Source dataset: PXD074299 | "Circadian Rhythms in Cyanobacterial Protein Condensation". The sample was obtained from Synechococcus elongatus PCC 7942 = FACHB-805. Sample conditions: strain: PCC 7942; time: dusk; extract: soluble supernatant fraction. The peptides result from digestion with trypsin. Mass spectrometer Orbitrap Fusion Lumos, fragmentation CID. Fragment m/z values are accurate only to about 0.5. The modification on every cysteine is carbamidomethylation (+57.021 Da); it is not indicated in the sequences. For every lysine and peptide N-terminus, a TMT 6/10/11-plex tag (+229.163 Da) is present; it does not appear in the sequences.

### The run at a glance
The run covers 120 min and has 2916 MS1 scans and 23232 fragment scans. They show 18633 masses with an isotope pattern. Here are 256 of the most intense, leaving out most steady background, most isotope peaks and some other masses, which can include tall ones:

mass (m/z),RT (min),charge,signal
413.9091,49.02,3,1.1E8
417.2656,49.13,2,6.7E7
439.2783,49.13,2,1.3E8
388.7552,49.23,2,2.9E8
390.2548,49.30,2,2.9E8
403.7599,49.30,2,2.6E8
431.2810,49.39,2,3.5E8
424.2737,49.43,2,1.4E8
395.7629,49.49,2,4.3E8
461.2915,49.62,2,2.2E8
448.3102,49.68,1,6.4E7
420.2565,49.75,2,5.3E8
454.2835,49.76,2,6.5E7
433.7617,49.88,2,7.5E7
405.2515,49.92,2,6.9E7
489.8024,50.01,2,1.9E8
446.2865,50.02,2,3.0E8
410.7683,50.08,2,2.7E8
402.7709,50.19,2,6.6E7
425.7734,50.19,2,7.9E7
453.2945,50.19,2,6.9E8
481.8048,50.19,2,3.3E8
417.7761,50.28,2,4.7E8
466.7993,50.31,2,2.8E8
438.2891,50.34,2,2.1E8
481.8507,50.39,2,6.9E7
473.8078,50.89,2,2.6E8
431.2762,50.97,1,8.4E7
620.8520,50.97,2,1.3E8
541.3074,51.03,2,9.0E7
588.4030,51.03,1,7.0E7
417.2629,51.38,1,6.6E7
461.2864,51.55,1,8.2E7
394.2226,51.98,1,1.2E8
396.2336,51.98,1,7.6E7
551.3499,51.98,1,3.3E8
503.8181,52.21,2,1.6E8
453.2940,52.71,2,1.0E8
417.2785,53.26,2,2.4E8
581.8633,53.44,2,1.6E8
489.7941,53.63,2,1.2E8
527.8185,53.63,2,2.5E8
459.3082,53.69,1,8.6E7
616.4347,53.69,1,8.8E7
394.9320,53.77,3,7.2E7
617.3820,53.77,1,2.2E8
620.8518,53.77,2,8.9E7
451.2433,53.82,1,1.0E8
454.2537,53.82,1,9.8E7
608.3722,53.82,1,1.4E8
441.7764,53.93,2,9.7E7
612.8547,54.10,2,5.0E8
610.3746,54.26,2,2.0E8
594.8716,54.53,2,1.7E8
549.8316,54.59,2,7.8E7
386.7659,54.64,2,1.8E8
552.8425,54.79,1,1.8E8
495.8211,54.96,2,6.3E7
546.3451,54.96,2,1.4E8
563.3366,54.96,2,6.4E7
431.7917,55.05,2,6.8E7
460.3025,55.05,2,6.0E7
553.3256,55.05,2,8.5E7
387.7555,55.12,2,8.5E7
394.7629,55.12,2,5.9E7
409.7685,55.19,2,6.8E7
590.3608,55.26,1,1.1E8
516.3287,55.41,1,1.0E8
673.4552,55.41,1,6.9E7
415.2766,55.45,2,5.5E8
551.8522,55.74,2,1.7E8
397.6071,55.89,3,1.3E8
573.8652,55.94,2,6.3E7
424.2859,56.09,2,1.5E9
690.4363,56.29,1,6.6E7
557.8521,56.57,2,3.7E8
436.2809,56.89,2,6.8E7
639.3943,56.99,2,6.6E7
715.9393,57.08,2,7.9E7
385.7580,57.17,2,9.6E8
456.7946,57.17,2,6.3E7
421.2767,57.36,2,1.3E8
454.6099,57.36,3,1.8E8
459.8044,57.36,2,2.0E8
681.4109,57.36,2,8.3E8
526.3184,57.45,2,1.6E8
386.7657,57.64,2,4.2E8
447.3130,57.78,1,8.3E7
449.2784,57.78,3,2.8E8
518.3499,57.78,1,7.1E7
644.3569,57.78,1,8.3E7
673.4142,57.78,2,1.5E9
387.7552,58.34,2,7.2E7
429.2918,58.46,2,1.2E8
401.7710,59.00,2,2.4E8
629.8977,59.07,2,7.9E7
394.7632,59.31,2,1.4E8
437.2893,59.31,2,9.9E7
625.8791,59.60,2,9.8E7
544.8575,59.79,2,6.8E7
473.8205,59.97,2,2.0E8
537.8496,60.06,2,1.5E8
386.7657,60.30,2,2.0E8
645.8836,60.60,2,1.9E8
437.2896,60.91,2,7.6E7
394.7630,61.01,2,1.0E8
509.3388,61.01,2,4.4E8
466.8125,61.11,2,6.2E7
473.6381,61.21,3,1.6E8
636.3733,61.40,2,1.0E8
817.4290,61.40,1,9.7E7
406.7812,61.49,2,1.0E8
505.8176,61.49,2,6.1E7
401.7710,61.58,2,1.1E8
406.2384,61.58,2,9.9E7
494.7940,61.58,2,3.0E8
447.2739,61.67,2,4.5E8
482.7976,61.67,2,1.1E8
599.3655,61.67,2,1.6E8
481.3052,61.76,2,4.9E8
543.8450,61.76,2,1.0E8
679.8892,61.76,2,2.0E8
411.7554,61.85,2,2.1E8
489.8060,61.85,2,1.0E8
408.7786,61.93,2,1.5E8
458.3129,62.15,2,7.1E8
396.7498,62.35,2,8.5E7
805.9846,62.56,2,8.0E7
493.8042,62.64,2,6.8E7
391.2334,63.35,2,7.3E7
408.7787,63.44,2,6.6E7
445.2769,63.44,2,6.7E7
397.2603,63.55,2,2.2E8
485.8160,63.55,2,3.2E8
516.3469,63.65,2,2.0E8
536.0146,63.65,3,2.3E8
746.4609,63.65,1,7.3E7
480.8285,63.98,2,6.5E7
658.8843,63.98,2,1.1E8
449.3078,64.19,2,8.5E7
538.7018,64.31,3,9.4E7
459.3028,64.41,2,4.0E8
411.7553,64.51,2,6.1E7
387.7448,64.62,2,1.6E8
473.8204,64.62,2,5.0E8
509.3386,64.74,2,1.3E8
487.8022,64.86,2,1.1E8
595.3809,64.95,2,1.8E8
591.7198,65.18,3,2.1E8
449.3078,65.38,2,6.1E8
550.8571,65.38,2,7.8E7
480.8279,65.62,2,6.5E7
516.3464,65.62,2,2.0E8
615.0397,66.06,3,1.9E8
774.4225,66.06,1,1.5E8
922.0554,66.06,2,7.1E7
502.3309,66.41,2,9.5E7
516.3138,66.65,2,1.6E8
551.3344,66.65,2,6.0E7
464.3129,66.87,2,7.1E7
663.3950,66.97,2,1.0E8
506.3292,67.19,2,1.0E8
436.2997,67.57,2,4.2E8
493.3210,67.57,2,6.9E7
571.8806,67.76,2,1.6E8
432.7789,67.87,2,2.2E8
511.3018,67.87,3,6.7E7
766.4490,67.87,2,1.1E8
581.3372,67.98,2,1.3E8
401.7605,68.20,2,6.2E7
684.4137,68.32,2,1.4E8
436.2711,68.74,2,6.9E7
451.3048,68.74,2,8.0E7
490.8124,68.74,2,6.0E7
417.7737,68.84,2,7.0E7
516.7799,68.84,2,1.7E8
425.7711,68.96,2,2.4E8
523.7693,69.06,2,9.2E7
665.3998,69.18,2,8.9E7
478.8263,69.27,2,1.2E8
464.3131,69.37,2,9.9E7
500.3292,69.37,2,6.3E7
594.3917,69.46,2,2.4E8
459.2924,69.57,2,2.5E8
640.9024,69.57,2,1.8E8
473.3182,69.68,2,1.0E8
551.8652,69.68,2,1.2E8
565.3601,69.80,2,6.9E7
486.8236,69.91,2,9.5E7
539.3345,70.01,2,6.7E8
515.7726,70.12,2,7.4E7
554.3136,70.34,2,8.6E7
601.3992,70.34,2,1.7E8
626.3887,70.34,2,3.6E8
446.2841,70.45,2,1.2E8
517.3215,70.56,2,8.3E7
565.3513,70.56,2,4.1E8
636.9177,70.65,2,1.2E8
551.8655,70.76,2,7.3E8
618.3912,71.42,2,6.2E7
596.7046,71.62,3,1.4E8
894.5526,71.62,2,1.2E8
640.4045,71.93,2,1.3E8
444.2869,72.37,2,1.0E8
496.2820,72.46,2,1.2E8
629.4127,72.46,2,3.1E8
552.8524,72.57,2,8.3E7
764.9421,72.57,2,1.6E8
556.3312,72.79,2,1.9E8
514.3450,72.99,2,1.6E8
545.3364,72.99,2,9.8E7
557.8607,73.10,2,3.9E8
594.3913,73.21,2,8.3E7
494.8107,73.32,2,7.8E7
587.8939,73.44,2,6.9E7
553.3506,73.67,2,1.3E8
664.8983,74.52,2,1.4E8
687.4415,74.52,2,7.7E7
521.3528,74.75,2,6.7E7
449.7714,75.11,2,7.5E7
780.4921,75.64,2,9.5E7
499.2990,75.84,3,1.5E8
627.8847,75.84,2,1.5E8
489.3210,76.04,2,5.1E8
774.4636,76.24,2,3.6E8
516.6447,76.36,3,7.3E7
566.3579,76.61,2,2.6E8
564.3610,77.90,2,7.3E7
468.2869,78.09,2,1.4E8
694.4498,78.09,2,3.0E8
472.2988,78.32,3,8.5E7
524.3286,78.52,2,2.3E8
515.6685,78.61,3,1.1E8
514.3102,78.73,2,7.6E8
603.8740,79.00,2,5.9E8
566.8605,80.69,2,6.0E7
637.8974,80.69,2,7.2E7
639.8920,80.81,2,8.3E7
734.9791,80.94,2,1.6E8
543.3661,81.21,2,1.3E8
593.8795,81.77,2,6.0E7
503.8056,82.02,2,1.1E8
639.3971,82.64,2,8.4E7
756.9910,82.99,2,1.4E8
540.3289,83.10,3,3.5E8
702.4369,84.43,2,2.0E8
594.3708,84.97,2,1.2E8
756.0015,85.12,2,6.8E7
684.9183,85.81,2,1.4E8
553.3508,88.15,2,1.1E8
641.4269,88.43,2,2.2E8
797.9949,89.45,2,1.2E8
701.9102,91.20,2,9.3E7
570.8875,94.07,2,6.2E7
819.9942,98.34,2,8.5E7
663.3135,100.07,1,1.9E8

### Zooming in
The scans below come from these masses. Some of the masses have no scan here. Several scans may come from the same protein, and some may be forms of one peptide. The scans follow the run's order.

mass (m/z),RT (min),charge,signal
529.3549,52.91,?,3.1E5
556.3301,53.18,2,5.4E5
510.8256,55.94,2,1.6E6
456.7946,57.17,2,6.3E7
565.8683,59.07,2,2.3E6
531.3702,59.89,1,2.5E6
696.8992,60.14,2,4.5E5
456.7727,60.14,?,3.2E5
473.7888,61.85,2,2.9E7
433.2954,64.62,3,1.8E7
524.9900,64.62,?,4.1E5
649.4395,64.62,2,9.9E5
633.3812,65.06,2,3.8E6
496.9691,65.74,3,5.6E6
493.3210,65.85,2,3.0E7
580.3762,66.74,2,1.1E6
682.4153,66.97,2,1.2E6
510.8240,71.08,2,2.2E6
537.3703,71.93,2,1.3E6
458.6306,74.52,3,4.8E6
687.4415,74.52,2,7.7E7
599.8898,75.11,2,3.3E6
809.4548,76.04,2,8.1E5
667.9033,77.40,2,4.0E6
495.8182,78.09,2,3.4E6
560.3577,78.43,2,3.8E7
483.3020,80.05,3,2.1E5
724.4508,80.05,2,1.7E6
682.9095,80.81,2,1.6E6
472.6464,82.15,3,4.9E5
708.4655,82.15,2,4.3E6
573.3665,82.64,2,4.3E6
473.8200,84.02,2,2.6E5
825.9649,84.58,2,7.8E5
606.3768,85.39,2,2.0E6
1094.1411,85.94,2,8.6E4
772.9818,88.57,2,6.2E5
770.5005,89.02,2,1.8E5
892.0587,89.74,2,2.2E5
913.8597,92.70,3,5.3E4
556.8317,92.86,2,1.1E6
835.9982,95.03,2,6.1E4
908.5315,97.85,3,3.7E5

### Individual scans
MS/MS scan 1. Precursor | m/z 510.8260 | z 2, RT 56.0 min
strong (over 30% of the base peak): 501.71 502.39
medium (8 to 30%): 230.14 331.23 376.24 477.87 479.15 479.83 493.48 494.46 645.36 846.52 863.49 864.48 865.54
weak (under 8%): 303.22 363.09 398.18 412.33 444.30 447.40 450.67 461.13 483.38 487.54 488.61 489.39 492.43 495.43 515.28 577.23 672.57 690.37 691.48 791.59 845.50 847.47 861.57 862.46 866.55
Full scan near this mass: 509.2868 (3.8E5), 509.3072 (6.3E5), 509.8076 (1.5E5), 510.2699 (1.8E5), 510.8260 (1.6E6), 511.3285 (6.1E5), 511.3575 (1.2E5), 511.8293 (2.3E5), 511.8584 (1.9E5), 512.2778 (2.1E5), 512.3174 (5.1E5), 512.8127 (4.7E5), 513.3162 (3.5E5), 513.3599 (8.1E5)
Fragment matches: y6 (690.37) | b1 +T (331.23) | b2 +L (444.30) | b6 (846.52) | a1 (303.22) | a3 (515.28) | p-H2O++ (501.71) | y6 13C (691.48) | b6 13C (847.47)
Top candidate: TLVGFVR
Chance of being right: 85%
From: Alr0113 (Ycf52)-like (Synpcc7942_2251, Q31KY8)

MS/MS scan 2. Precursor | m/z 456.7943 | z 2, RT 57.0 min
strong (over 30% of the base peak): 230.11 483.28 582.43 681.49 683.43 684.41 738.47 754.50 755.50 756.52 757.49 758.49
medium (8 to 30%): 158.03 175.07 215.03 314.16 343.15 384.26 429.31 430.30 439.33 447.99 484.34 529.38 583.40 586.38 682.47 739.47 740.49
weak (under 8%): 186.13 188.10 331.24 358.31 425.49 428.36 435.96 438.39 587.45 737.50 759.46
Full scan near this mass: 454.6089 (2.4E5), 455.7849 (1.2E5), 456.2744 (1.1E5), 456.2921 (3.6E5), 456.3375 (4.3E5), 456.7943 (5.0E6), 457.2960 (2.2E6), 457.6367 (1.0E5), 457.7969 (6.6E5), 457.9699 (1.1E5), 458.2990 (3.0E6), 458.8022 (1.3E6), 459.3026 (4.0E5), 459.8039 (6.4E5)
Fragment matches: y1 +R (175.07) | y3 +VG (331.24) | y4 +V (430.30) | y5 +V (529.38) | y6 +G (586.38) | b2 +PG (384.26) | b3 +V (483.28) | b4 +V (582.43) | b5 +V (681.49) | b6 +G (738.47) | y1-NH3 (158.03) | y2-NH3 (215.03) | y3-NH3 (314.16) | p-H2O++ (447.99) | b3 13C (484.34) | b4 13C (583.40) | y6 13C (587.45) | b5 13C (682.47) | b6 13C (739.47)
Top candidate: PGVVVGR
Chance of being right: 99%
From: Small ribosomal subunit protein uS3 (rpsC, Q31L13)

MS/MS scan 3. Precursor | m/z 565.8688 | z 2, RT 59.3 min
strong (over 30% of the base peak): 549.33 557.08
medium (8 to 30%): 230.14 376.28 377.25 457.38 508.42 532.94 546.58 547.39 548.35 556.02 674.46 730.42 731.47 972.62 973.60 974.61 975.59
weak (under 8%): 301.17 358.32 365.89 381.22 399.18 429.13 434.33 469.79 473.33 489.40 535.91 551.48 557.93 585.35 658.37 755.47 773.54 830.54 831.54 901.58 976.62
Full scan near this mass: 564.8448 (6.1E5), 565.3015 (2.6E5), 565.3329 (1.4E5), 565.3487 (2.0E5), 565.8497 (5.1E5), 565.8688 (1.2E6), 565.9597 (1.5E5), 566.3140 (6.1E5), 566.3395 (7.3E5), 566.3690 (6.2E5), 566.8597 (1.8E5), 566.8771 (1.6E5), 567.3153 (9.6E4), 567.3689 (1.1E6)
Fragment matches: y1 +K (376.28) | y2 +I (489.40) | y3 +G (546.58) | y4 +Q (674.46) | y5 +V (773.54) | y6 +G (830.54) | b1 +A (301.17) | b3 +GV (457.38) | b4 +Q (585.35) | b6 +GI (755.47) | p-H2O++ (557.08) | y6 13C (831.54)
Top candidate: AGVQGIK
Chance of being right: 99%
From: Small ribosomal subunit protein uS3 (rpsC, Q31L13)

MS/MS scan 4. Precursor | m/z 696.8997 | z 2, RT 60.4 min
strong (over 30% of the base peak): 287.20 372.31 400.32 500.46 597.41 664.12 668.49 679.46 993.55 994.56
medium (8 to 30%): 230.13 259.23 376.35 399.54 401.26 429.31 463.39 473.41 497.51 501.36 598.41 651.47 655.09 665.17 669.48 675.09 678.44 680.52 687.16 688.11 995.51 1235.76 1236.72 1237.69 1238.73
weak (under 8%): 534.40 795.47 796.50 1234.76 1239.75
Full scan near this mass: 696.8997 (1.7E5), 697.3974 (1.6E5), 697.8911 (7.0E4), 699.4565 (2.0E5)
Fragment matches: y1 +K (376.35) | y2 +S (463.39) | y3 +A (534.40) | y5 +TC (795.47) | y7 +PT (993.55) | b1 +G (287.20) | b2 +I (400.32) | a1 (259.23) | a2 (372.31) | b3 or y7++ (497.51) | b2 13C (401.26)
Top candidate: GIPTTCASK
Chance of being right: 99%
From: Glutamyl-tRNA(Gln) amidotransferase subunit A (gatA, Q31LC2)

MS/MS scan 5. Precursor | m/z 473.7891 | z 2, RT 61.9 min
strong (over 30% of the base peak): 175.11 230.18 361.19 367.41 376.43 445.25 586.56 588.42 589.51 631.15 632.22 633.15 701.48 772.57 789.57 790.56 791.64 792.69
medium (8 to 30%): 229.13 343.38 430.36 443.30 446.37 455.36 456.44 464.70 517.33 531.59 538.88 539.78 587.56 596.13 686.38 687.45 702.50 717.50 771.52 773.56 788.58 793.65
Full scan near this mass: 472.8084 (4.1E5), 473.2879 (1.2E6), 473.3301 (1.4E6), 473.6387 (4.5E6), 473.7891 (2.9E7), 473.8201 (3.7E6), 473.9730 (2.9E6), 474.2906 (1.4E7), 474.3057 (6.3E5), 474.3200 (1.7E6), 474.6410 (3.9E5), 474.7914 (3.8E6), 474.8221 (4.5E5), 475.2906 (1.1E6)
Fragment matches: y1 +R (175.11) | y4 +ALA (430.36) | y6 +GV (586.56) | b1 +M (361.19) | b3 +GV (517.33) | b4 +A (588.42) | b5 +L (701.48) | b6 +A (772.57) | y2-NH3 (229.13) | p-H2O++ (464.70) | b4 13C (589.51) | b5 13C (702.50) | b6 13C (773.56)
Top candidate: MGVALAR
Chance of being right: 98%
From: Formate-dependent phosphoribosylglycinamide formyltransferase (purT, Q31QP9)

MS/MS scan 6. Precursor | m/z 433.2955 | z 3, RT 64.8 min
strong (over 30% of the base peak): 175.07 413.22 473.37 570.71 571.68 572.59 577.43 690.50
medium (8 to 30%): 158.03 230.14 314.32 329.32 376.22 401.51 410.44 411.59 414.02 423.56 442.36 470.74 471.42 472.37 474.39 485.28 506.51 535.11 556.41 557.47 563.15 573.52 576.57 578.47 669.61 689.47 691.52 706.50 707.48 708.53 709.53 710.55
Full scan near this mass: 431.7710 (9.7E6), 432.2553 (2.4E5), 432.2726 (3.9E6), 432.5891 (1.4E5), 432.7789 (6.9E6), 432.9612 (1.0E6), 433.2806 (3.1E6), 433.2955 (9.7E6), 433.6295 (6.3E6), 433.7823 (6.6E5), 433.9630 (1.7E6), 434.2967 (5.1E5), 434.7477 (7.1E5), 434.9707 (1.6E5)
Fragment matches: y1 +K (376.22) | y2 +P (473.37) | y6++ (485.28) | b1 +V (329.32) | b2 +L (442.36) | b3 +N (556.41) | b4 +L (669.61) | b5++ +R (413.22) | y2 13C (474.39) | b3 13C (557.47)
Top candidate: VLNLRPK
Chance of being right: 99%
From: peptidylprolyl isomerase (Q54759)

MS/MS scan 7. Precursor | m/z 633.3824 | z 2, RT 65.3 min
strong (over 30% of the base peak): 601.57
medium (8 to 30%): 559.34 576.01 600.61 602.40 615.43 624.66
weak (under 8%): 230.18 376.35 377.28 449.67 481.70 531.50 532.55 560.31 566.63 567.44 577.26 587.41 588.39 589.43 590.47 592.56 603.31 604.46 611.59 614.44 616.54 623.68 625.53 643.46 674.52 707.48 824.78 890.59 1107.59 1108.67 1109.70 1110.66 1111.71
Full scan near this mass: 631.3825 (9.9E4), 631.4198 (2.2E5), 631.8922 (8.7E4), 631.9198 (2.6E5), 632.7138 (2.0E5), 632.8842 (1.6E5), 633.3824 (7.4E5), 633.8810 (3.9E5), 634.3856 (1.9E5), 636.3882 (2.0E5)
Fragment matches: none
Top candidate: unassigned

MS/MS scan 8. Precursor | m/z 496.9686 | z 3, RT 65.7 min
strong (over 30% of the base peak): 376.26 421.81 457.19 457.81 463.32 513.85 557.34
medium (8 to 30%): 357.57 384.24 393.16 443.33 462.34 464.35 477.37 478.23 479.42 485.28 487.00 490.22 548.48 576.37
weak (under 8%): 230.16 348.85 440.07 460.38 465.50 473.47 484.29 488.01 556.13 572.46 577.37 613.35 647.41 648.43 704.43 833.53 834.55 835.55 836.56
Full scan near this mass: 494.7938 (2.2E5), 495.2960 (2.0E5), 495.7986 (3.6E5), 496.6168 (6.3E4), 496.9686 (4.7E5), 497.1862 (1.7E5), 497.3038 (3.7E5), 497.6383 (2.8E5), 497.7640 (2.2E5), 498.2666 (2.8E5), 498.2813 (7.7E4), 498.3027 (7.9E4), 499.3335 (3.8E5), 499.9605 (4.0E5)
Fragment matches: y1 +K (376.26) | y2 +S (463.32) | y3 +L (576.37) | y4 +A (647.41) | y5 +G (704.43) | b3 +FHV (613.35) | b4++ +T (357.57) | b5++ +A (393.16) | b6++ +G (421.81) | b7++ +A (457.19) | b8++ +L (513.85) | b5-H2O++ (384.24) | b9-H2O++ or y9-NH3++ (548.48) | y2 13C (464.35) | y3 13C (577.37)
Top candidate: FHVTAGALSK
Chance of being right: 99%
From: Beta-Ig-H3/fasciclin (Synpcc7942_2094, Q8VPV6)

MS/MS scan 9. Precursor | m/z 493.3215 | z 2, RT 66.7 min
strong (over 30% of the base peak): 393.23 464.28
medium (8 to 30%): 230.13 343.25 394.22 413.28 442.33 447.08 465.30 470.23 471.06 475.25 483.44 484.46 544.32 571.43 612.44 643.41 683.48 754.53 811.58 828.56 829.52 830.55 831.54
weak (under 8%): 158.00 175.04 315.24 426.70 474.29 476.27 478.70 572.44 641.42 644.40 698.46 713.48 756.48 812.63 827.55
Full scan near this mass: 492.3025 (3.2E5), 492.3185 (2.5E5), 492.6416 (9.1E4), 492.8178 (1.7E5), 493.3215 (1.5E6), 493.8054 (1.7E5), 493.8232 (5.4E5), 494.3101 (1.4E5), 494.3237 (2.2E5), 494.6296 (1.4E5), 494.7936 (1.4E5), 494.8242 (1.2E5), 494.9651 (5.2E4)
Fragment matches: y1 +R (175.04) | y6 (544.32) | y7 +V (643.41) | b1 +L (343.25) | b2 +V (442.33) | b4 +GL (612.44) | b5 +A (683.48) | b6 +A (754.53) | b7 +G (811.58) | a1 (315.24) | y7 13C (644.40) | b7 13C (812.63)
Top candidate: LVGLAAGR
Chance of being right: 99%
From: 1-deoxy-D-xylulose 5-phosphate reductoisomerase (dxr, Q31N26)

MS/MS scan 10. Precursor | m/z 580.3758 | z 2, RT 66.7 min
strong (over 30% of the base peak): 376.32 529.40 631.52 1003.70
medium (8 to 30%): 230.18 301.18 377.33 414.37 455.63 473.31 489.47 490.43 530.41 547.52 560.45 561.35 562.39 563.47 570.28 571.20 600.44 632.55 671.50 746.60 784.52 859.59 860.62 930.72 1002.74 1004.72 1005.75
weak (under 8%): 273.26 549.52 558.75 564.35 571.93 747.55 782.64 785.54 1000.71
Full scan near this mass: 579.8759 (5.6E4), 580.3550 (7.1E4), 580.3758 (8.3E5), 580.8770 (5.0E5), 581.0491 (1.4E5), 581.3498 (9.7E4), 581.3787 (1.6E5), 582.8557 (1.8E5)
Fragment matches: y1 +K (376.32) | y2 +L (489.47) | y3 +A (560.45) | y4 +A (631.52) | y5 +D (746.60) | y6 +L (859.59) | b1 +A (301.18) | b2 +L (414.37) | b3 +D (529.40) | b4 +A (600.44) | b5 +A (671.50) | b6 +L (784.52) | a1 (273.26) | y1 13C (377.33) | b3 13C (530.41) | y4 13C (632.55) | y5 13C (747.55) | b6 13C (785.54) | y6 13C (860.62)
Top candidate: ALDAALK
Chance of being right: 99%
From: Serine--glyoxylate transaminase (Synpcc7942_0191, Q31RU6)

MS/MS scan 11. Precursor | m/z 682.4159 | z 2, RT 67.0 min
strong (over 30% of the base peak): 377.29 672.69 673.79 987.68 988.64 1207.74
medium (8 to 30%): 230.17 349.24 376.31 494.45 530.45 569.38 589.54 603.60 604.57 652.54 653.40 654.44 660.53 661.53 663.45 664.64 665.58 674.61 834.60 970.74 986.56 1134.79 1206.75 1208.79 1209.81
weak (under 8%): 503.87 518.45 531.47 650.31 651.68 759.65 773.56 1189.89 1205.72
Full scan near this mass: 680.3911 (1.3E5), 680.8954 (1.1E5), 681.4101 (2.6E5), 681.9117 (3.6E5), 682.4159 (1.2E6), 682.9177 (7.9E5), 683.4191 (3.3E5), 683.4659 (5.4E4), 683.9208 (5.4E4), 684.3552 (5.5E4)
Fragment matches: y1 +K (376.31) | y3 +PG (530.45) | y7 (987.68) | y7++ (494.45) | b1 +F (377.29) | b5 (834.60) | b4-H2O (660.53) | a1 (349.24) | a4 (650.31) | y7-NH3 or b7-H2O (970.74)
Top candidate: FPGFRPGK
Chance of being right: 90%
From: Trigger factor (tig, Q935Z3)

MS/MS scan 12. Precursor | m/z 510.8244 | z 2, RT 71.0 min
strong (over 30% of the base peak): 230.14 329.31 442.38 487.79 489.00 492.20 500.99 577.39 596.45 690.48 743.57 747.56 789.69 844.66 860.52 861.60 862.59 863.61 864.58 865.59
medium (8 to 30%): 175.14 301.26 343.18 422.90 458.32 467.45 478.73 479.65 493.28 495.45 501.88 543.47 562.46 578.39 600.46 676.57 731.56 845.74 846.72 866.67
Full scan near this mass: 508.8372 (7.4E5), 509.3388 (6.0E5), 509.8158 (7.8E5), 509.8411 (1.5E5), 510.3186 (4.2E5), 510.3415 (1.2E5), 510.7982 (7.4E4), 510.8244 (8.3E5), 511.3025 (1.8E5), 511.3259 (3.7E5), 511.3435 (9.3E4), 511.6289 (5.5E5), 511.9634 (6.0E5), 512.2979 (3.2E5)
Fragment matches: y1 +R (175.14) | y5 (577.39) | y6 +L (690.48) | b3 +TLV (543.47) | b4 +G (600.46) | b5 +F (747.56) | b6 +V (846.72) | y5 13C (578.39)
Top candidate: TLVGFVR
Chance of being right: 99%
From: Alr0113 (Ycf52)-like (Synpcc7942_2251, Q31KY8)

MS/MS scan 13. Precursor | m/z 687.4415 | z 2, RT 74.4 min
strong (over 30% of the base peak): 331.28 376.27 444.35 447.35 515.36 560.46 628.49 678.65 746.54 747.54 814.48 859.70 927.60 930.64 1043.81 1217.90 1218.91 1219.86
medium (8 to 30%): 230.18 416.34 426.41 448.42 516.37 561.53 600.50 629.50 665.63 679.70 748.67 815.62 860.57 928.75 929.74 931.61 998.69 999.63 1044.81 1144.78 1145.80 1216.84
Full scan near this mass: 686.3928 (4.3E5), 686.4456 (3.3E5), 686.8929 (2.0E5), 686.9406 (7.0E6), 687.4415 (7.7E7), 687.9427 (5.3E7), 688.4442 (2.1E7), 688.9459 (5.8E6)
Fragment matches: y1 +K (376.27) | y2 +A (447.35) | y3 +L (560.46) | y5 +GE (746.54) | y6 +L (859.70) | y7 +A (930.64) | y8 +I (1043.81) | b1 +T (331.28) | b2 +I (444.35) | b3 +A (515.36) | b4 +L (628.49) | b6 +GE (814.48) | b7 +L (927.60) | b8 +A (998.69) | b2-H2O (426.41) | a2 (416.34) | a4 (600.50) | p-H2O++ (678.65) | y2 13C (448.42) | b3 13C (516.37) | y3 13C (561.53) | b4 13C (629.50) | y5 13C (747.54) | b6 13C (815.62) | y6 13C (860.57) | b7 13C (928.75) | y7 13C (931.61) | b8 13C (999.63) | y8 13C (1044.81)
Top candidate: TIALGELAK
Chance of being right: 99%
From: Trigger factor (tig, Q935Z3)

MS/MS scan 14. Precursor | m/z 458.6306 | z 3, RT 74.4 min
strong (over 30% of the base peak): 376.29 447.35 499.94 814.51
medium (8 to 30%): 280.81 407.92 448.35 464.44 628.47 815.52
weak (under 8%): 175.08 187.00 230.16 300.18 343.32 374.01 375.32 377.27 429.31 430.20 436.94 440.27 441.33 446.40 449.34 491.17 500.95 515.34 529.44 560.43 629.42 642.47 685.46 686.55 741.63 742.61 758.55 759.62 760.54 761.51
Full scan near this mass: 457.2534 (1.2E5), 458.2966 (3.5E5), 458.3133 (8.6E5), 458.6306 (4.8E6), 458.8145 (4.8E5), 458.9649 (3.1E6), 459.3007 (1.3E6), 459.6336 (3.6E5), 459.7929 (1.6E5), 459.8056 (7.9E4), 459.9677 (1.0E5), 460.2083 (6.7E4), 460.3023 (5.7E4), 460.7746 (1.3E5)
The same neutral mass as scan 13, in a different charge state and at about the same time. The peaks in common include that scan's b3, b4, b6, y1, y2 and y3.
Fragment matches: y1 +K (376.29) | y2 +A (447.35) | y3 +L (560.43) | y3++ (280.81) | b3 +TIA (515.34) | b4 +L (628.47) | b5 +G (685.46) | b5++ (343.32) | b6 +E (814.51) | b6++ (407.92) | b7++ +L (464.44) | b8++ +A (499.94) | y2-H2O (429.31) | y1 13C (377.27) | y2 13C (448.35) | b4 13C (629.42) | b6 13C (815.52)
Top candidate: TIALGELAK
Chance of being right: 99%
From: Trigger factor (tig, Q935Z3)

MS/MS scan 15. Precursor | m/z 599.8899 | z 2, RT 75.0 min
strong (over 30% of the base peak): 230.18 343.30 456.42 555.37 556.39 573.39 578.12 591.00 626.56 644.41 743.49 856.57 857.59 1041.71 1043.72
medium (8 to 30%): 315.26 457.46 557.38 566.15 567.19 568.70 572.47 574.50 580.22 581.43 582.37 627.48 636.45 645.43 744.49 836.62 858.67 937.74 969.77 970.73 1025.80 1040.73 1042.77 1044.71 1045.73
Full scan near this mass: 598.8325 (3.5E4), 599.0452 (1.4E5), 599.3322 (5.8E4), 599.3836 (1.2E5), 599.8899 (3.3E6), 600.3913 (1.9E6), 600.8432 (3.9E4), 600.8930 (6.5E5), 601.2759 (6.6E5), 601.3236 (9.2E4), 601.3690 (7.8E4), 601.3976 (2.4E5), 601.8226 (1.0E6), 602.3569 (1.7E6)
Fragment matches: y5 (573.39) | y6 +A (644.41) | y7 +V (743.49) | y8 +L (856.57) | b1 +L (343.30) | b2 +L (456.42) | b3 +V (555.37) | b4 +A (626.56) | b6 +PL (836.62) | b7 +T (937.74) | a1 (315.26) | p-H2O++ (591.00) | b2 13C (457.46) | b3 13C (556.39) | y5 13C (574.50) | b4 13C (627.48) | y6 13C (645.43) | y7 13C (744.49) | y8 13C (857.59)
Top candidate: LLVAPLTSR
Chance of being right: 99%
From: Transport permease protein (Synpcc7942_2149, Q31L90)

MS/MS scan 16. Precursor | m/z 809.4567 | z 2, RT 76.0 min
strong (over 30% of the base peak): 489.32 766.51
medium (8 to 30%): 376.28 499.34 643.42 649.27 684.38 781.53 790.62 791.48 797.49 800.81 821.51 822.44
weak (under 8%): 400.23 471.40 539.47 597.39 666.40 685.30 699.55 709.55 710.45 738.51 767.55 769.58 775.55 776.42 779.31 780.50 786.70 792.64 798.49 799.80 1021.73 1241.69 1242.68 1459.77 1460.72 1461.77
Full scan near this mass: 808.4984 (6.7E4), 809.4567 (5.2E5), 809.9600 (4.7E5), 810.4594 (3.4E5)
Fragment matches: y1 +K (376.28) | y2 +Y (539.47) | y5 +PNA (821.51) | y7 +SL (1021.73) | y9 +GY (1241.69) | b3 +FGY (597.39) | b4 +S (684.38) | b5 +L (797.49) | b9 (1242.68) | b4-H2O (666.40) | a5 (769.58) | p-H2O++ (800.81) | b5 13C (798.49) | y5 13C (822.44)
Top candidate: FGYSLPNAYK
Chance of being right: 99%
From: DUF3318 domain-containing protein (Synpcc7942_0710, Q31QC7)

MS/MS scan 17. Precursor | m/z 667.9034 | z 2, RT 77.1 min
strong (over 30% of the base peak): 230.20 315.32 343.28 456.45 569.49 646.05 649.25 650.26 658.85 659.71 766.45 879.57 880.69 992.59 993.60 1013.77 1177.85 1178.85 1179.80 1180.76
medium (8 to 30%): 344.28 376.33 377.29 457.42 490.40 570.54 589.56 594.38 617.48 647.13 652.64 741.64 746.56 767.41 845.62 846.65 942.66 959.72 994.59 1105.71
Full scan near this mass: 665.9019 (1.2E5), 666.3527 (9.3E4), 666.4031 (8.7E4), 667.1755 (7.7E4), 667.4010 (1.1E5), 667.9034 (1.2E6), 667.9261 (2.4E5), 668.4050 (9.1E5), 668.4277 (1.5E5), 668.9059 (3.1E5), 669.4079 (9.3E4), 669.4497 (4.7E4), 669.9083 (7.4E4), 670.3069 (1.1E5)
Fragment matches: y6 (594.38) | y8 +TA (766.45) | y9 +L (879.57) | y10 +L (992.59) | b1 +I (343.28) | b2 +L (456.45) | b3 +L (569.49) | b5 +TA (741.64) | b8 +SGG (942.66) | b9 +A (1013.77) | y3-NH3 (376.33) | y5-NH3 (490.40) | b4-H2O (652.64) | a1 (315.32) | p-H2O++ (658.85) | b2 13C (457.42) | b3 13C (570.54) | y8 13C (767.41) | y9 13C (880.69) | y10 13C (993.60)
Top candidate: ILLTASGGAFR
Chance of being right: 99%
From: 1-deoxy-D-xylulose 5-phosphate reductoisomerase (dxr, Q31N26)

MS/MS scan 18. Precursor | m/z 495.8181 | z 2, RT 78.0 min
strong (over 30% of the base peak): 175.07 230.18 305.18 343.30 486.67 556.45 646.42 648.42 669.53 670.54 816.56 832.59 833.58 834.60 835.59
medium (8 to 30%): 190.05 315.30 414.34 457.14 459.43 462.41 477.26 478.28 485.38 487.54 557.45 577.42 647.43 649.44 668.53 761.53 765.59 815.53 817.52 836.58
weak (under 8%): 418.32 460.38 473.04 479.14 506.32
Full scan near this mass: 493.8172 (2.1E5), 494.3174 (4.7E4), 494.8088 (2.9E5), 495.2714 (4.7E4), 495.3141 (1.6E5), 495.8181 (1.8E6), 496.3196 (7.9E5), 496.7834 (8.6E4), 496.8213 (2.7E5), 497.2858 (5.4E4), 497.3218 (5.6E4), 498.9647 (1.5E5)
Fragment matches: y1 +R (175.07) | y4 +ALF (506.32) | y5 +A (577.42) | y6 +A (648.42) | b1 +L (343.30) | b2 +A (414.34) | b3 +A (485.38) | b4 +A (556.45) | b5 +L (669.53) | b6 +F (816.56) | y3-NH3 (418.32) | a1 (315.30) | p-H2O++ (486.67) | b4 13C (557.45) | y6 13C (649.44) | b5 13C (670.54) | b6 13C (817.52)
Top candidate: LAAALFR
Chance of being right: 99%
From: EcsC family protein (Synpcc7942_1676, Q31ML3)

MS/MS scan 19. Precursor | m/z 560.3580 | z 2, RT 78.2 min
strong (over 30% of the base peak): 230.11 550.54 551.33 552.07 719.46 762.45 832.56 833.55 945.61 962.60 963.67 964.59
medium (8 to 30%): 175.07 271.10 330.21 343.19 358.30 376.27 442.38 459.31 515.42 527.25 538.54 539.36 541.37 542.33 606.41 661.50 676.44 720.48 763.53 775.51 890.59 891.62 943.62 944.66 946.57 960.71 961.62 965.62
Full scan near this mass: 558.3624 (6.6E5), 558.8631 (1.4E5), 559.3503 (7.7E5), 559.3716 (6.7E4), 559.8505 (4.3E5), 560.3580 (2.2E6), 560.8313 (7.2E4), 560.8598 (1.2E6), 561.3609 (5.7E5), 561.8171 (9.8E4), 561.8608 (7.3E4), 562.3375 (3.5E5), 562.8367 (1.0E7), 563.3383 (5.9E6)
Fragment matches: y1 +R (175.07) | y5 (661.50) | y6 +T (762.45) | b1 +Q (358.30) | b2 +T (459.31) | b3 +F (606.41) | b4 +L (719.46) | b5 +L (832.56) | b6 +L (945.61) | b2-NH3 (442.38) | a1 (330.21) | b4 13C (720.48) | y6 13C (763.53) | b5 13C (833.55) | b6 13C (946.57)
Top candidate: QTFLLLR
Chance of being right: 99%
From: Group3 RNA polymerase sigma factor SigF (Synpcc7942_1510, Q31N29)

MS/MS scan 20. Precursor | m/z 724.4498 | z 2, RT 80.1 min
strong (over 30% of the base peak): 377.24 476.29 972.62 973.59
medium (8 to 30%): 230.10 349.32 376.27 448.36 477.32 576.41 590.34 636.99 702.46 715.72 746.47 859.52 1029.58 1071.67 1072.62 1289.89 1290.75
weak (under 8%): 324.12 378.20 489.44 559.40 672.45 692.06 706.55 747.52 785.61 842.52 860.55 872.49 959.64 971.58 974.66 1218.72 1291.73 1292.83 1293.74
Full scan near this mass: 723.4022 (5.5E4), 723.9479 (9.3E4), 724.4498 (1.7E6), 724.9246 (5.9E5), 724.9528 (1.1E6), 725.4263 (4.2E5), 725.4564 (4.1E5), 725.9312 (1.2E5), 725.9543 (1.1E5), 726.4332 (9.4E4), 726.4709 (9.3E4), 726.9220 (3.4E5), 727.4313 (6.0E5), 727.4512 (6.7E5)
Fragment matches: y1 +K (376.27) | y2 +L (489.44) | y3 +S (576.41) | y5 +GL (746.47) | y7 +PE (972.62) | y8 +V (1071.67) | b1 +F (377.24) | b2 +V (476.29) | b4 +PE (702.46) | b6 +GL (872.49) | b7 +S (959.64) | y3-NH3 (559.40) | y4-NH3 (672.45) | a1 (349.32) | a2 (448.36) | p-H2O++ (715.72) | b1 13C (378.20) | b2 13C (477.32) | y5 13C (747.52) | y7 13C (973.59)
Top candidate: FVPEGLSLK
Chance of being right: 99%
From: HlyC/CorC family transporter (Synpcc7942_2595, Q31JZ4)

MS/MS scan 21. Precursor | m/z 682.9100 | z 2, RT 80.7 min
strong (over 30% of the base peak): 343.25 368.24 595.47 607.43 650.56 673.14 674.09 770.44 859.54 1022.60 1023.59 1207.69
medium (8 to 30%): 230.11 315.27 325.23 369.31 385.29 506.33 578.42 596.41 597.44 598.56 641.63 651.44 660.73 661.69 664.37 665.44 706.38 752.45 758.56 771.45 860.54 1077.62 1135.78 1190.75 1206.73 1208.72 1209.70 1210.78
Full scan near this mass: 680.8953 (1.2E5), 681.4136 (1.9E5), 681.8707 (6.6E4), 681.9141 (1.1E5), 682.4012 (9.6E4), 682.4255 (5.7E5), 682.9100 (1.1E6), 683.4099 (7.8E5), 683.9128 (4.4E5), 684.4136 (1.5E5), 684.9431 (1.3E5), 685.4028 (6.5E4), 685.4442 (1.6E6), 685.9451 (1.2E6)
Fragment matches: y5 (595.47) | y6 +Y (758.56) | y7 +T (859.54) | y8 +Y (1022.60) | b1 +L (343.25) | b2 +Y (506.33) | b3 +T (607.43) | b4 +Y (770.44) | b7 +PPL (1077.62) | b8 +L (1190.75) | y5-NH3 (578.42) | b4-H2O (752.45) | a1 (315.27) | y5 13C (596.41) | b4 13C (771.45) | y7 13C (860.54) | y8 13C (1023.59)
Top candidate: LYTYPPLLR
Chance of being right: 99%
From: Sugar fermentation stimulation protein homolog (sfsA, Q31LJ9)

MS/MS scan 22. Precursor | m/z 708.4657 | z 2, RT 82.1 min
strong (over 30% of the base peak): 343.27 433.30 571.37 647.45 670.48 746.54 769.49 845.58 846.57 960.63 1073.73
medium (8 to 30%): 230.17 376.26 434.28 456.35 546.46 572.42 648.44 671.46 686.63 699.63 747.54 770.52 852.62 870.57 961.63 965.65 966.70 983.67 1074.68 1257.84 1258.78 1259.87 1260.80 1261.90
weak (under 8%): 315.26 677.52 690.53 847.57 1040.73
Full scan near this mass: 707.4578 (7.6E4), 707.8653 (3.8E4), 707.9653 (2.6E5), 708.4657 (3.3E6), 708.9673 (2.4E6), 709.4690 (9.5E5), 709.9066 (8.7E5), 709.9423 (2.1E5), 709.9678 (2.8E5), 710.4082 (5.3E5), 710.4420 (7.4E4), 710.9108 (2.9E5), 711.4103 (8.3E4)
Fragment matches: y1 +K (376.26) | y2 +G (433.30) | y3 +I (546.46) | y4 +T (647.45) | y5 +V (746.54) | y6 +V (845.58) | y7 +D (960.63) | y8 +I (1073.73) | b1 +L (343.27) | b2 +I (456.35) | b3 +D (571.37) | b4 +V (670.48) | b5 +V (769.49) | b6 +T (870.57) | b7 +I (983.67) | b8 +G (1040.73) | b6-H2O (852.62) | b7-H2O (965.65) | a1 (315.26) | p-H2O++ (699.63) | y2 13C (434.28) | b3 13C (572.42) | y4 13C (648.44) | b4 13C (671.46) | y5 13C (747.54) | b5 13C (770.52) | y6 13C (846.57) | y7 13C (961.63) | b7-H2O 13C (966.70) | y8 13C (1074.68)
Top candidate: LIDVVTIGK
Chance of being right: 99%
From: Potassium-transporting ATPase ATP-binding subunit (kdpB, Q31MM0)

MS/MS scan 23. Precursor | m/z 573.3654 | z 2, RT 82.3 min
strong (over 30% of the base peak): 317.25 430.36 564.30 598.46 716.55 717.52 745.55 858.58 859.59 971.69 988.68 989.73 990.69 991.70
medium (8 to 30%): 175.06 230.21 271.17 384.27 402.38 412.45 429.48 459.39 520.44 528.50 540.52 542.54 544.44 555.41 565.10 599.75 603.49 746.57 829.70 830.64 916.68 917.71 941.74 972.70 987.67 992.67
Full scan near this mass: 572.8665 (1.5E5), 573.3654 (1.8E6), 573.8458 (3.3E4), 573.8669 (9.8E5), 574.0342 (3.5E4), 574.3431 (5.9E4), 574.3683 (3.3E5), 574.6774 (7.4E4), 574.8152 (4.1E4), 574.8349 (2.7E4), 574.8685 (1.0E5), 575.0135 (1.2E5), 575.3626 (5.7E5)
Fragment matches: y1 +R (175.06) | y6 (716.55) | y7 +I (829.70) | b1 +S (317.25) | b2 +I (430.36) | b4 +PA (598.46) | b5 +F (745.55) | b6 +L (858.58) | b7 +L (971.69) | y2-NH3 (271.17) | y3-NH3 (384.27) | b2-H2O (412.45) | a2 (402.38) | p-H2O++ (564.30) | y6 13C (717.52) | b5 13C (746.57) | y7 13C (830.64) | b6 13C (859.59) | b7 13C (972.70)
Top candidate: SIPAFLLR
Chance of being right: 99%
From: Light dependent period A (ldpA, Q8GLI4)

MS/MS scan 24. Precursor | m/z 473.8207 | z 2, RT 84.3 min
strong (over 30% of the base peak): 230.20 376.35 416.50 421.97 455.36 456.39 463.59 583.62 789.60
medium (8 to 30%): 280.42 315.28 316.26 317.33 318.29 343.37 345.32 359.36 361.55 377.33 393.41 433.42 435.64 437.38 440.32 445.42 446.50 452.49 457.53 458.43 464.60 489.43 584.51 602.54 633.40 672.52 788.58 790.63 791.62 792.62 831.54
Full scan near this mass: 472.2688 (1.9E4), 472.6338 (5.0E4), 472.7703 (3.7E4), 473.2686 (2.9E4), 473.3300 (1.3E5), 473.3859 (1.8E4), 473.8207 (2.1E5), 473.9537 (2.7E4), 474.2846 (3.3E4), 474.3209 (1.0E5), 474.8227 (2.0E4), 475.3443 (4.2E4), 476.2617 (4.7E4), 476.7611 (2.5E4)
Fragment matches: none
Top candidate: no confident match

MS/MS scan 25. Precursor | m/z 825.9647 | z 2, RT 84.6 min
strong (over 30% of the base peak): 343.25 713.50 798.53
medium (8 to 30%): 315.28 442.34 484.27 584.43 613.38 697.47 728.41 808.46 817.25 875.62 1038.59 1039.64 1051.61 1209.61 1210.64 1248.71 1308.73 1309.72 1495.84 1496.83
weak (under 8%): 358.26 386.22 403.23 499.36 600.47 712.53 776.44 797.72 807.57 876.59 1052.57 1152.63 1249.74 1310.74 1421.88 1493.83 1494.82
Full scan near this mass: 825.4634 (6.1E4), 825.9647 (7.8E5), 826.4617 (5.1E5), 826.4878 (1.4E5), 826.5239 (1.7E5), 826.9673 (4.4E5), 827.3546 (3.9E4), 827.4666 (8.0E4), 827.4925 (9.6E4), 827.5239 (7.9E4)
Fragment matches: y3 +PMR (403.23) | y5 +PL (613.38) | y6 +Y (776.44) | y9 +GAF (1051.61) | y10 +T (1152.63) | y11 +G (1209.61) | y12 +V (1308.73) | b1 +L (343.25) | b2 +V (442.34) | b3 +G (499.36) | b4 +T (600.47) | b6 +GA (728.41) | b7 +F (875.62) | b8 +Y (1038.59) | b10 +PL (1248.71) | y3-NH3 (386.22) | a1 (315.28) | p-H2O++ (817.25) | b7 13C (876.59) | b8 13C (1039.64) | y9 13C (1052.57) | y11 13C (1210.64) | b10 13C (1249.74) | y12 13C (1309.72)
Top candidate: LVGTGAFYPLPMR
Chance of being right: 99%
From: N-acetyltransferase-like (Synpcc7942_0913, Q31PS6)

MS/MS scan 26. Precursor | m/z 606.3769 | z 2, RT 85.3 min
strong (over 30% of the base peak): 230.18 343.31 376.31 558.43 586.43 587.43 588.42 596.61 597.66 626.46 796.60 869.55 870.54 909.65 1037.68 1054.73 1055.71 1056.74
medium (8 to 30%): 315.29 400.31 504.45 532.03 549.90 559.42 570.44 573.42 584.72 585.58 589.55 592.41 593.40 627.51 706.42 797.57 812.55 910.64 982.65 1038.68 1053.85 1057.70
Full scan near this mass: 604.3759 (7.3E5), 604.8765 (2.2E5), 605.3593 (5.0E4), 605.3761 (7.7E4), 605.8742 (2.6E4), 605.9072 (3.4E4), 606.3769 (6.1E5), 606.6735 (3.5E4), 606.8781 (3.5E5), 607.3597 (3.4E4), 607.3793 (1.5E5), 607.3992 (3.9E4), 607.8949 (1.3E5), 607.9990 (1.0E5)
Fragment matches: y5 (626.46) | y6 +W (812.55) | y7 +G (869.55) | b1 +L (343.31) | b2 +G (400.31) | b3 +W (586.43) | b5 +PL (796.60) | b6 +L (909.65) | b7 +Q (1037.68) | a1 (315.29) | a3 (558.43) | p-H2O++ (597.66) | y5 13C (627.51) | b5 13C (797.57) | y7 13C (870.54) | b6 13C (910.64) | b7 13C (1038.68)
Top candidate: LGWPLLQR
Chance of being right: 99%
From: Exodeoxyribonuclease 7 large subunit (xseA, Q31RB9)

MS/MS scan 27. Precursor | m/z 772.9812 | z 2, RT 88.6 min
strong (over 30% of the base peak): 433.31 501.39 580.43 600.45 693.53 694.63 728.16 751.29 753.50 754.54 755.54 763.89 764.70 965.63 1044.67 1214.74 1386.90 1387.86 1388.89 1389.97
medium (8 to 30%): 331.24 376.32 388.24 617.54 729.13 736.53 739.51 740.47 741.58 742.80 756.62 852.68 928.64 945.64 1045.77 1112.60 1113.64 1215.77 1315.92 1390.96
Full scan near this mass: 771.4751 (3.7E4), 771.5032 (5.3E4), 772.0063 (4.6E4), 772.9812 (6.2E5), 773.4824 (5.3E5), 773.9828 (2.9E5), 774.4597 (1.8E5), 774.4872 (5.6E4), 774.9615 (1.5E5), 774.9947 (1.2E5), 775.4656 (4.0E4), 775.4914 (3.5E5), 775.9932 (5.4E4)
Fragment matches: y1 +K (376.32) | y2 +G (433.31) | y3 +F (580.43) | y4 +L (693.53) | y6 +H(ox)V (945.64) | y7 +V (1044.67) | y9 +GI (1214.74) | b1 +T (331.24) | b2 +G (388.24) | b3 +I (501.39) | b4 +V (600.45) | b5 +H(ox) (753.50) | b6 +V (852.68) | b7 +L (965.63) | b8 +F (1112.60) | y6-NH3 (928.64) | p-H2O++ (763.89) | y7 13C (1045.77) | b8 13C (1113.64) | y9 13C (1215.77)
Top candidate: TGIVH(ox)VLFGK
Chance of being right: 90%
From: Large ribosomal subunit protein uL1 (rplA, Q31QK4)

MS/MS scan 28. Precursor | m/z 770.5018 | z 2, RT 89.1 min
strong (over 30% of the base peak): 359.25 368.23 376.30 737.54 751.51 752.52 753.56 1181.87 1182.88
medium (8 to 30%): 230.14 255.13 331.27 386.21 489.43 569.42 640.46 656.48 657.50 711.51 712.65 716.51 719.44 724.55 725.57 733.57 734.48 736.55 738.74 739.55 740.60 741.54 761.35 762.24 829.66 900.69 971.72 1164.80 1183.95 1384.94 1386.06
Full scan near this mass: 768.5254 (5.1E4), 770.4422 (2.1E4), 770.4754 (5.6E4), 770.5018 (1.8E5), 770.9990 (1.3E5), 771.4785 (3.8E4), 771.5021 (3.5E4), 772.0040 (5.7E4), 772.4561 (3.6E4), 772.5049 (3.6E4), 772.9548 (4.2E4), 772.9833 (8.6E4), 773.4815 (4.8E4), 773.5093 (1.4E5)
Fragment matches: y1 +K (376.30) | y2 +L (489.43) | y4 +NL (716.51) | y5 +L (829.66) | y6 +A (900.69) | y7 +A (971.72) | y9 +PL (1181.87) | b1 +E (359.25) | b3 +PL (569.42) | b4 +A (640.46) | b5 +A (711.51) | b9 (1164.80) | a1 (331.27) | b5 13C (712.65) | y9 13C (1182.88)
Top candidate: EPLAALNLLK
Chance of being right: 90%
From: Large ribosomal subunit protein uL1 (rplA, Q31QK4)

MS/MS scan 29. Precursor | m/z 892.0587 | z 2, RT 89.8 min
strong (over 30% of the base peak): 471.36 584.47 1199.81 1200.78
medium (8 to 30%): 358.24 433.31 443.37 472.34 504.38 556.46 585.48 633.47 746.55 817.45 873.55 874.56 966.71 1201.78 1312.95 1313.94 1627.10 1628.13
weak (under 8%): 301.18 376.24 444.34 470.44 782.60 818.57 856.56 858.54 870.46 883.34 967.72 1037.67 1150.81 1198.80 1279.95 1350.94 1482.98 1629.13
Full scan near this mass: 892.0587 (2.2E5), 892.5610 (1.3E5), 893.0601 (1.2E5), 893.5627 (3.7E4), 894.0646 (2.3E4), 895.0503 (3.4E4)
Fragment matches: y1 +K (376.24) | y2 +G (433.31) | y3 +A (504.38) | y4 +E (633.47) | y5 +I (746.55) | y6 +A (817.45) | y10 (1199.81) | y11 +L (1312.95) | y13 +GL (1482.98) | b1 +A (301.18) | b2 +G (358.24) | b3 +L (471.36) | b4 +L (584.47) | b6 +PT (782.60) | b8 +IA (966.71) | b9 +A (1037.67) | b10 +I (1150.81) | b11 +E (1279.95) | b12 +A (1350.94) | y7-H2O (870.46) | a3 (443.37) | a4 (556.46) | p-H2O++ (883.34) | b3 13C (472.34) | b4 13C (585.48) | y6 13C (818.57) | b8 13C (967.72) | y10 13C (1200.78) | y11 13C (1313.94)
Top candidate: AGLLPTIAAIEAGK
Chance of being right: 99%
From: 1-deoxy-D-xylulose 5-phosphate reductoisomerase (dxr, Q31N26)

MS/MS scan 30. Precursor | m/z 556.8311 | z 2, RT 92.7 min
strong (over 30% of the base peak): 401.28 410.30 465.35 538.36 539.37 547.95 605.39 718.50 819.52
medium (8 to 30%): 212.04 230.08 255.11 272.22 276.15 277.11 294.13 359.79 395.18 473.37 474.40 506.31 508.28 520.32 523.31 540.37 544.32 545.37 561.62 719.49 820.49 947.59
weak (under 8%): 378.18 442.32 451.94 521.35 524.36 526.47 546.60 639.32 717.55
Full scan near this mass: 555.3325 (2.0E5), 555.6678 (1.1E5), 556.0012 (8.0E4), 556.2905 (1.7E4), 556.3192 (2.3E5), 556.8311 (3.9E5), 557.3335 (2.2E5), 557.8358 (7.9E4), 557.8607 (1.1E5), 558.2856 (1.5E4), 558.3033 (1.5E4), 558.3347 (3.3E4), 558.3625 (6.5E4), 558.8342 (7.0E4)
Fragment matches: y2 +QF (294.13) | y3 +T (395.18) | y4 +L (508.28) | b2 +IY (506.31) | b3 +V (605.39) | b4 +L (718.50) | b5 +T (819.52) | b6 +Q (947.59) | y2-H2O (276.15) | y3-NH3 (378.18) | p-H2O++ (547.95) | b4 13C (719.49) | b5 13C (820.49)
Top candidate: IYVLTQF
Chance of being right: 99%
From: Glucose-1-phosphate adenylyltransferase (glgC, Q31QN4)

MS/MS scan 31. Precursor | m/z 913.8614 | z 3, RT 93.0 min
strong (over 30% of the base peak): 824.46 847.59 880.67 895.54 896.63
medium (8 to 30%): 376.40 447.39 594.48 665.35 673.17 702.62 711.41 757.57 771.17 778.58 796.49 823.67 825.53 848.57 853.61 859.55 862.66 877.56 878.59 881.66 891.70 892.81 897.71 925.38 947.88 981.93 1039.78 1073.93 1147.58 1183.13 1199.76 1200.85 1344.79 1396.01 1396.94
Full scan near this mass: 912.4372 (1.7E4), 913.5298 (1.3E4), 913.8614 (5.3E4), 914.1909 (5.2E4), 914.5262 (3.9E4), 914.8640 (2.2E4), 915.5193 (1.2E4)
Fragment matches: y1 +K (376.40) | y2 +A (447.39) | y3 +M(ox) (594.48) | y4 +A (665.35) | y5 +L (778.58) | y6 +L (891.70) | y10 (1344.79) | y10++ (673.17) | y12++ +PV (771.17) | b5 (847.59) | b9 (1199.76) | b11 +PV (1396.01) | b15++ (925.38) | b16++ +L (981.93) | b18++ +LA (1073.93) | b19++ +M(ox) (1147.58) | b20++ +A (1183.13) | b5 13C (848.57) | b9 13C (1200.85) | b11 13C (1396.94)
Top candidate: LM(ox)LMIPGPTPVPEQVLLAM(ox)AK
Chance of being right: 55%
Runners-up: LMLM(ox)IPGPTPVPEQVLLAM(ox)AK (confidence 35%)
The site of the modification is ambiguous.
From: Serine--glyoxylate transaminase (Synpcc7942_0191, Q31RU6)

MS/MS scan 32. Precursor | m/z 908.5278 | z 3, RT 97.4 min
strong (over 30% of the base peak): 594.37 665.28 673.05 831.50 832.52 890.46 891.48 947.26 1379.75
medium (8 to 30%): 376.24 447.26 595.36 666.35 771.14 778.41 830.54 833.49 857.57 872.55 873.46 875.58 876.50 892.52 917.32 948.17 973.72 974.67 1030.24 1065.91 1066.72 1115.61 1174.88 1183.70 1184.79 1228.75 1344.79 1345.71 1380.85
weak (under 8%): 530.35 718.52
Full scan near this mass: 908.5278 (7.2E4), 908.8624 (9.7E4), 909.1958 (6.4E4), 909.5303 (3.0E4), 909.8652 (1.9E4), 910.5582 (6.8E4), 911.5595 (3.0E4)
Fragment matches: y1 +K (376.24) | y2 +A (447.26) | y3 +M(ox) (594.37) | y4 +A (665.28) | y5 +L (778.41) | y6 +L (891.48) | y10 (1344.79) | y10++ (673.05) | y12++ +PV (771.14) | y16++ (947.26) | b4 (718.52) | b5 +I (831.50) | b9 (1183.70) | b11 +PV (1379.75) | b15++ (917.32) | b16++ +L (973.72) | b17++ +L (1030.24) | b18++ +A (1065.91) | b20++ +M(ox)A (1174.88) | y3 13C (595.36) | y4 13C (666.35) | b5 13C (832.52) | y6 13C (892.52) | b9 13C (1184.79) | y10 13C (1345.71) | b11 13C (1380.85)
Top candidate: LMLMIPGPTPVPEQVLLAM(ox)AK
Chance of being right: 99%
From: Serine--glyoxylate transaminase (Synpcc7942_0191, Q31RU6)

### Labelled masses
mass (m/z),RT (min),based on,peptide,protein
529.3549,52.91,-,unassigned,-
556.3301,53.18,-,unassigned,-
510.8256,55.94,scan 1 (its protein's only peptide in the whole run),TLVGFVR,Alr0113 (Ycf52)-like (Q31KY8) (rests on one peptide)
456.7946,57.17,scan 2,PGVVVGR,rpsC
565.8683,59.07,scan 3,AGVQGIK,rpsC
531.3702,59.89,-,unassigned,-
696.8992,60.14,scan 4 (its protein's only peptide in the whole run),GIPTTCASK,gatA (rests on one peptide)
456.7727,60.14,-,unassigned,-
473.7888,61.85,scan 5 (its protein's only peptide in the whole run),MGVALAR,purT (rests on one peptide)
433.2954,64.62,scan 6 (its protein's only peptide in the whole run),VLNLRPK,peptidylprolyl isomerase (Q54759) (rests on one peptide)
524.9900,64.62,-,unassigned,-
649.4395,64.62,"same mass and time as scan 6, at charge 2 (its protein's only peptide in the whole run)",VLNLRPK,peptidylprolyl isomerase (Q54759) (rests on one peptide)
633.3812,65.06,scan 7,unassigned,-
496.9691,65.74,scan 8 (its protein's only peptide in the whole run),FHVTAGALSK,Beta-Ig-H3/fasciclin (Q8VPV6) (rests on one peptide)
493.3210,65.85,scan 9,LVGLAAGR,dxr
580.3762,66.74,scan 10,ALDAALK,Serine--glyoxylate transaminase (Q31RU6)
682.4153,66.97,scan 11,FPGFRPGK,tig
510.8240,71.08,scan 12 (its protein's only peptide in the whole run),TLVGFVR,Alr0113 (Ycf52)-like (Q31KY8) (rests on one peptide)
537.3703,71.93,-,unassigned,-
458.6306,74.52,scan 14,TIALGELAK,tig
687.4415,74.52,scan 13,TIALGELAK,tig
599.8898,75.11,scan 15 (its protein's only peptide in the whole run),LLVAPLTSR,Transport permease protein (Q31L90) (rests on one peptide)
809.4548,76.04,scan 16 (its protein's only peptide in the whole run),FGYSLPNAYK,DUF3318 domain-containing protein (Q31QC7) (rests on one peptide)
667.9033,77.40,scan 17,ILLTASGGAFR,dxr
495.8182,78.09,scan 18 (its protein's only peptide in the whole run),LAAALFR,EcsC family protein (Q31ML3) (rests on one peptide)
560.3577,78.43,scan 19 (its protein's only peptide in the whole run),QTFLLLR,Group3 RNA polymerase sigma factor SigF (Q31N29) (rests on one peptide)
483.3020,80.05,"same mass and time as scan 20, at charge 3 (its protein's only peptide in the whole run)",FVPEGLSLK,HlyC/CorC family transporter (Q31JZ4) (rests on one peptide)
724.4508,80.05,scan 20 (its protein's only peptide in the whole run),FVPEGLSLK,HlyC/CorC family transporter (Q31JZ4) (rests on one peptide)
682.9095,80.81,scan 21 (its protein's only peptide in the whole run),LYTYPPLLR,sfsA (rests on one peptide)
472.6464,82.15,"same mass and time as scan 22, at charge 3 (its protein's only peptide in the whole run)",LIDVVTIGK,kdpB (rests on one peptide)
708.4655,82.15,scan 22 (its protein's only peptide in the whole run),LIDVVTIGK,kdpB (rests on one peptide)
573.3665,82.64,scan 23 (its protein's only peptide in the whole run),SIPAFLLR,ldpA (rests on one peptide)
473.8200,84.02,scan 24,unassigned,-
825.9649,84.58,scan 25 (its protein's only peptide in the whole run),LVGTGAFYPLPMR,N-acetyltransferase-like (Q31PS6) (rests on one peptide)
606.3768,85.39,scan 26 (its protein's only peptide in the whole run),LGWPLLQR,xseA (rests on one peptide)
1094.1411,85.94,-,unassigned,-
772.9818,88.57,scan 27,TGIVH(ox)VLFGK,rplA
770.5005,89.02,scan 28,EPLAALNLLK,rplA
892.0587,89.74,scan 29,AGLLPTIAAIEAGK,dxr
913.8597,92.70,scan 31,LM(ox)LMIPGPTPVPEQVLLAM(ox)AK (site uncertain),Serine--glyoxylate transaminase (Q31RU6)
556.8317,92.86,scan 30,IYVLTQF,glgC
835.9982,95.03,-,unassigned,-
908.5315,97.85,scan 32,LMLMIPGPTPVPEQVLLAM(ox)AK,Serine--glyoxylate transaminase (Q31RU6)

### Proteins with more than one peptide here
- Scans 2 and 3: 2 peptides of Small ribosomal subunit protein uS3 (rpsC, Q31L13). These scans cover residues 73-79 and 147-153 of its 244 residues.
- Scans 9, 17 and 29: 3 peptides of 1-deoxy-D-xylulose 5-phosphate reductoisomerase (dxr, Q31N26). These scans cover residues 30-37, 105-118 and 181-191 of its 402 residues.
- Scans 10, 31 and 32: 2 peptides of Serine--glyoxylate transaminase (Synpcc7942_0191, Q31RU6). These scans cover residues 5-25 and 249-255 of its 382 residues.
- Scans 11, 13 and 14: 2 peptides of Trigger factor (tig, Q935Z3). These scans cover residues 43-50 and 367-375 of its 474 residues.
- Scans 27 and 28: 2 peptides of Large ribosomal subunit protein uL1 (rplA, Q31QK4). These scans cover residues 22-31 and 168-177 of its 237 residues.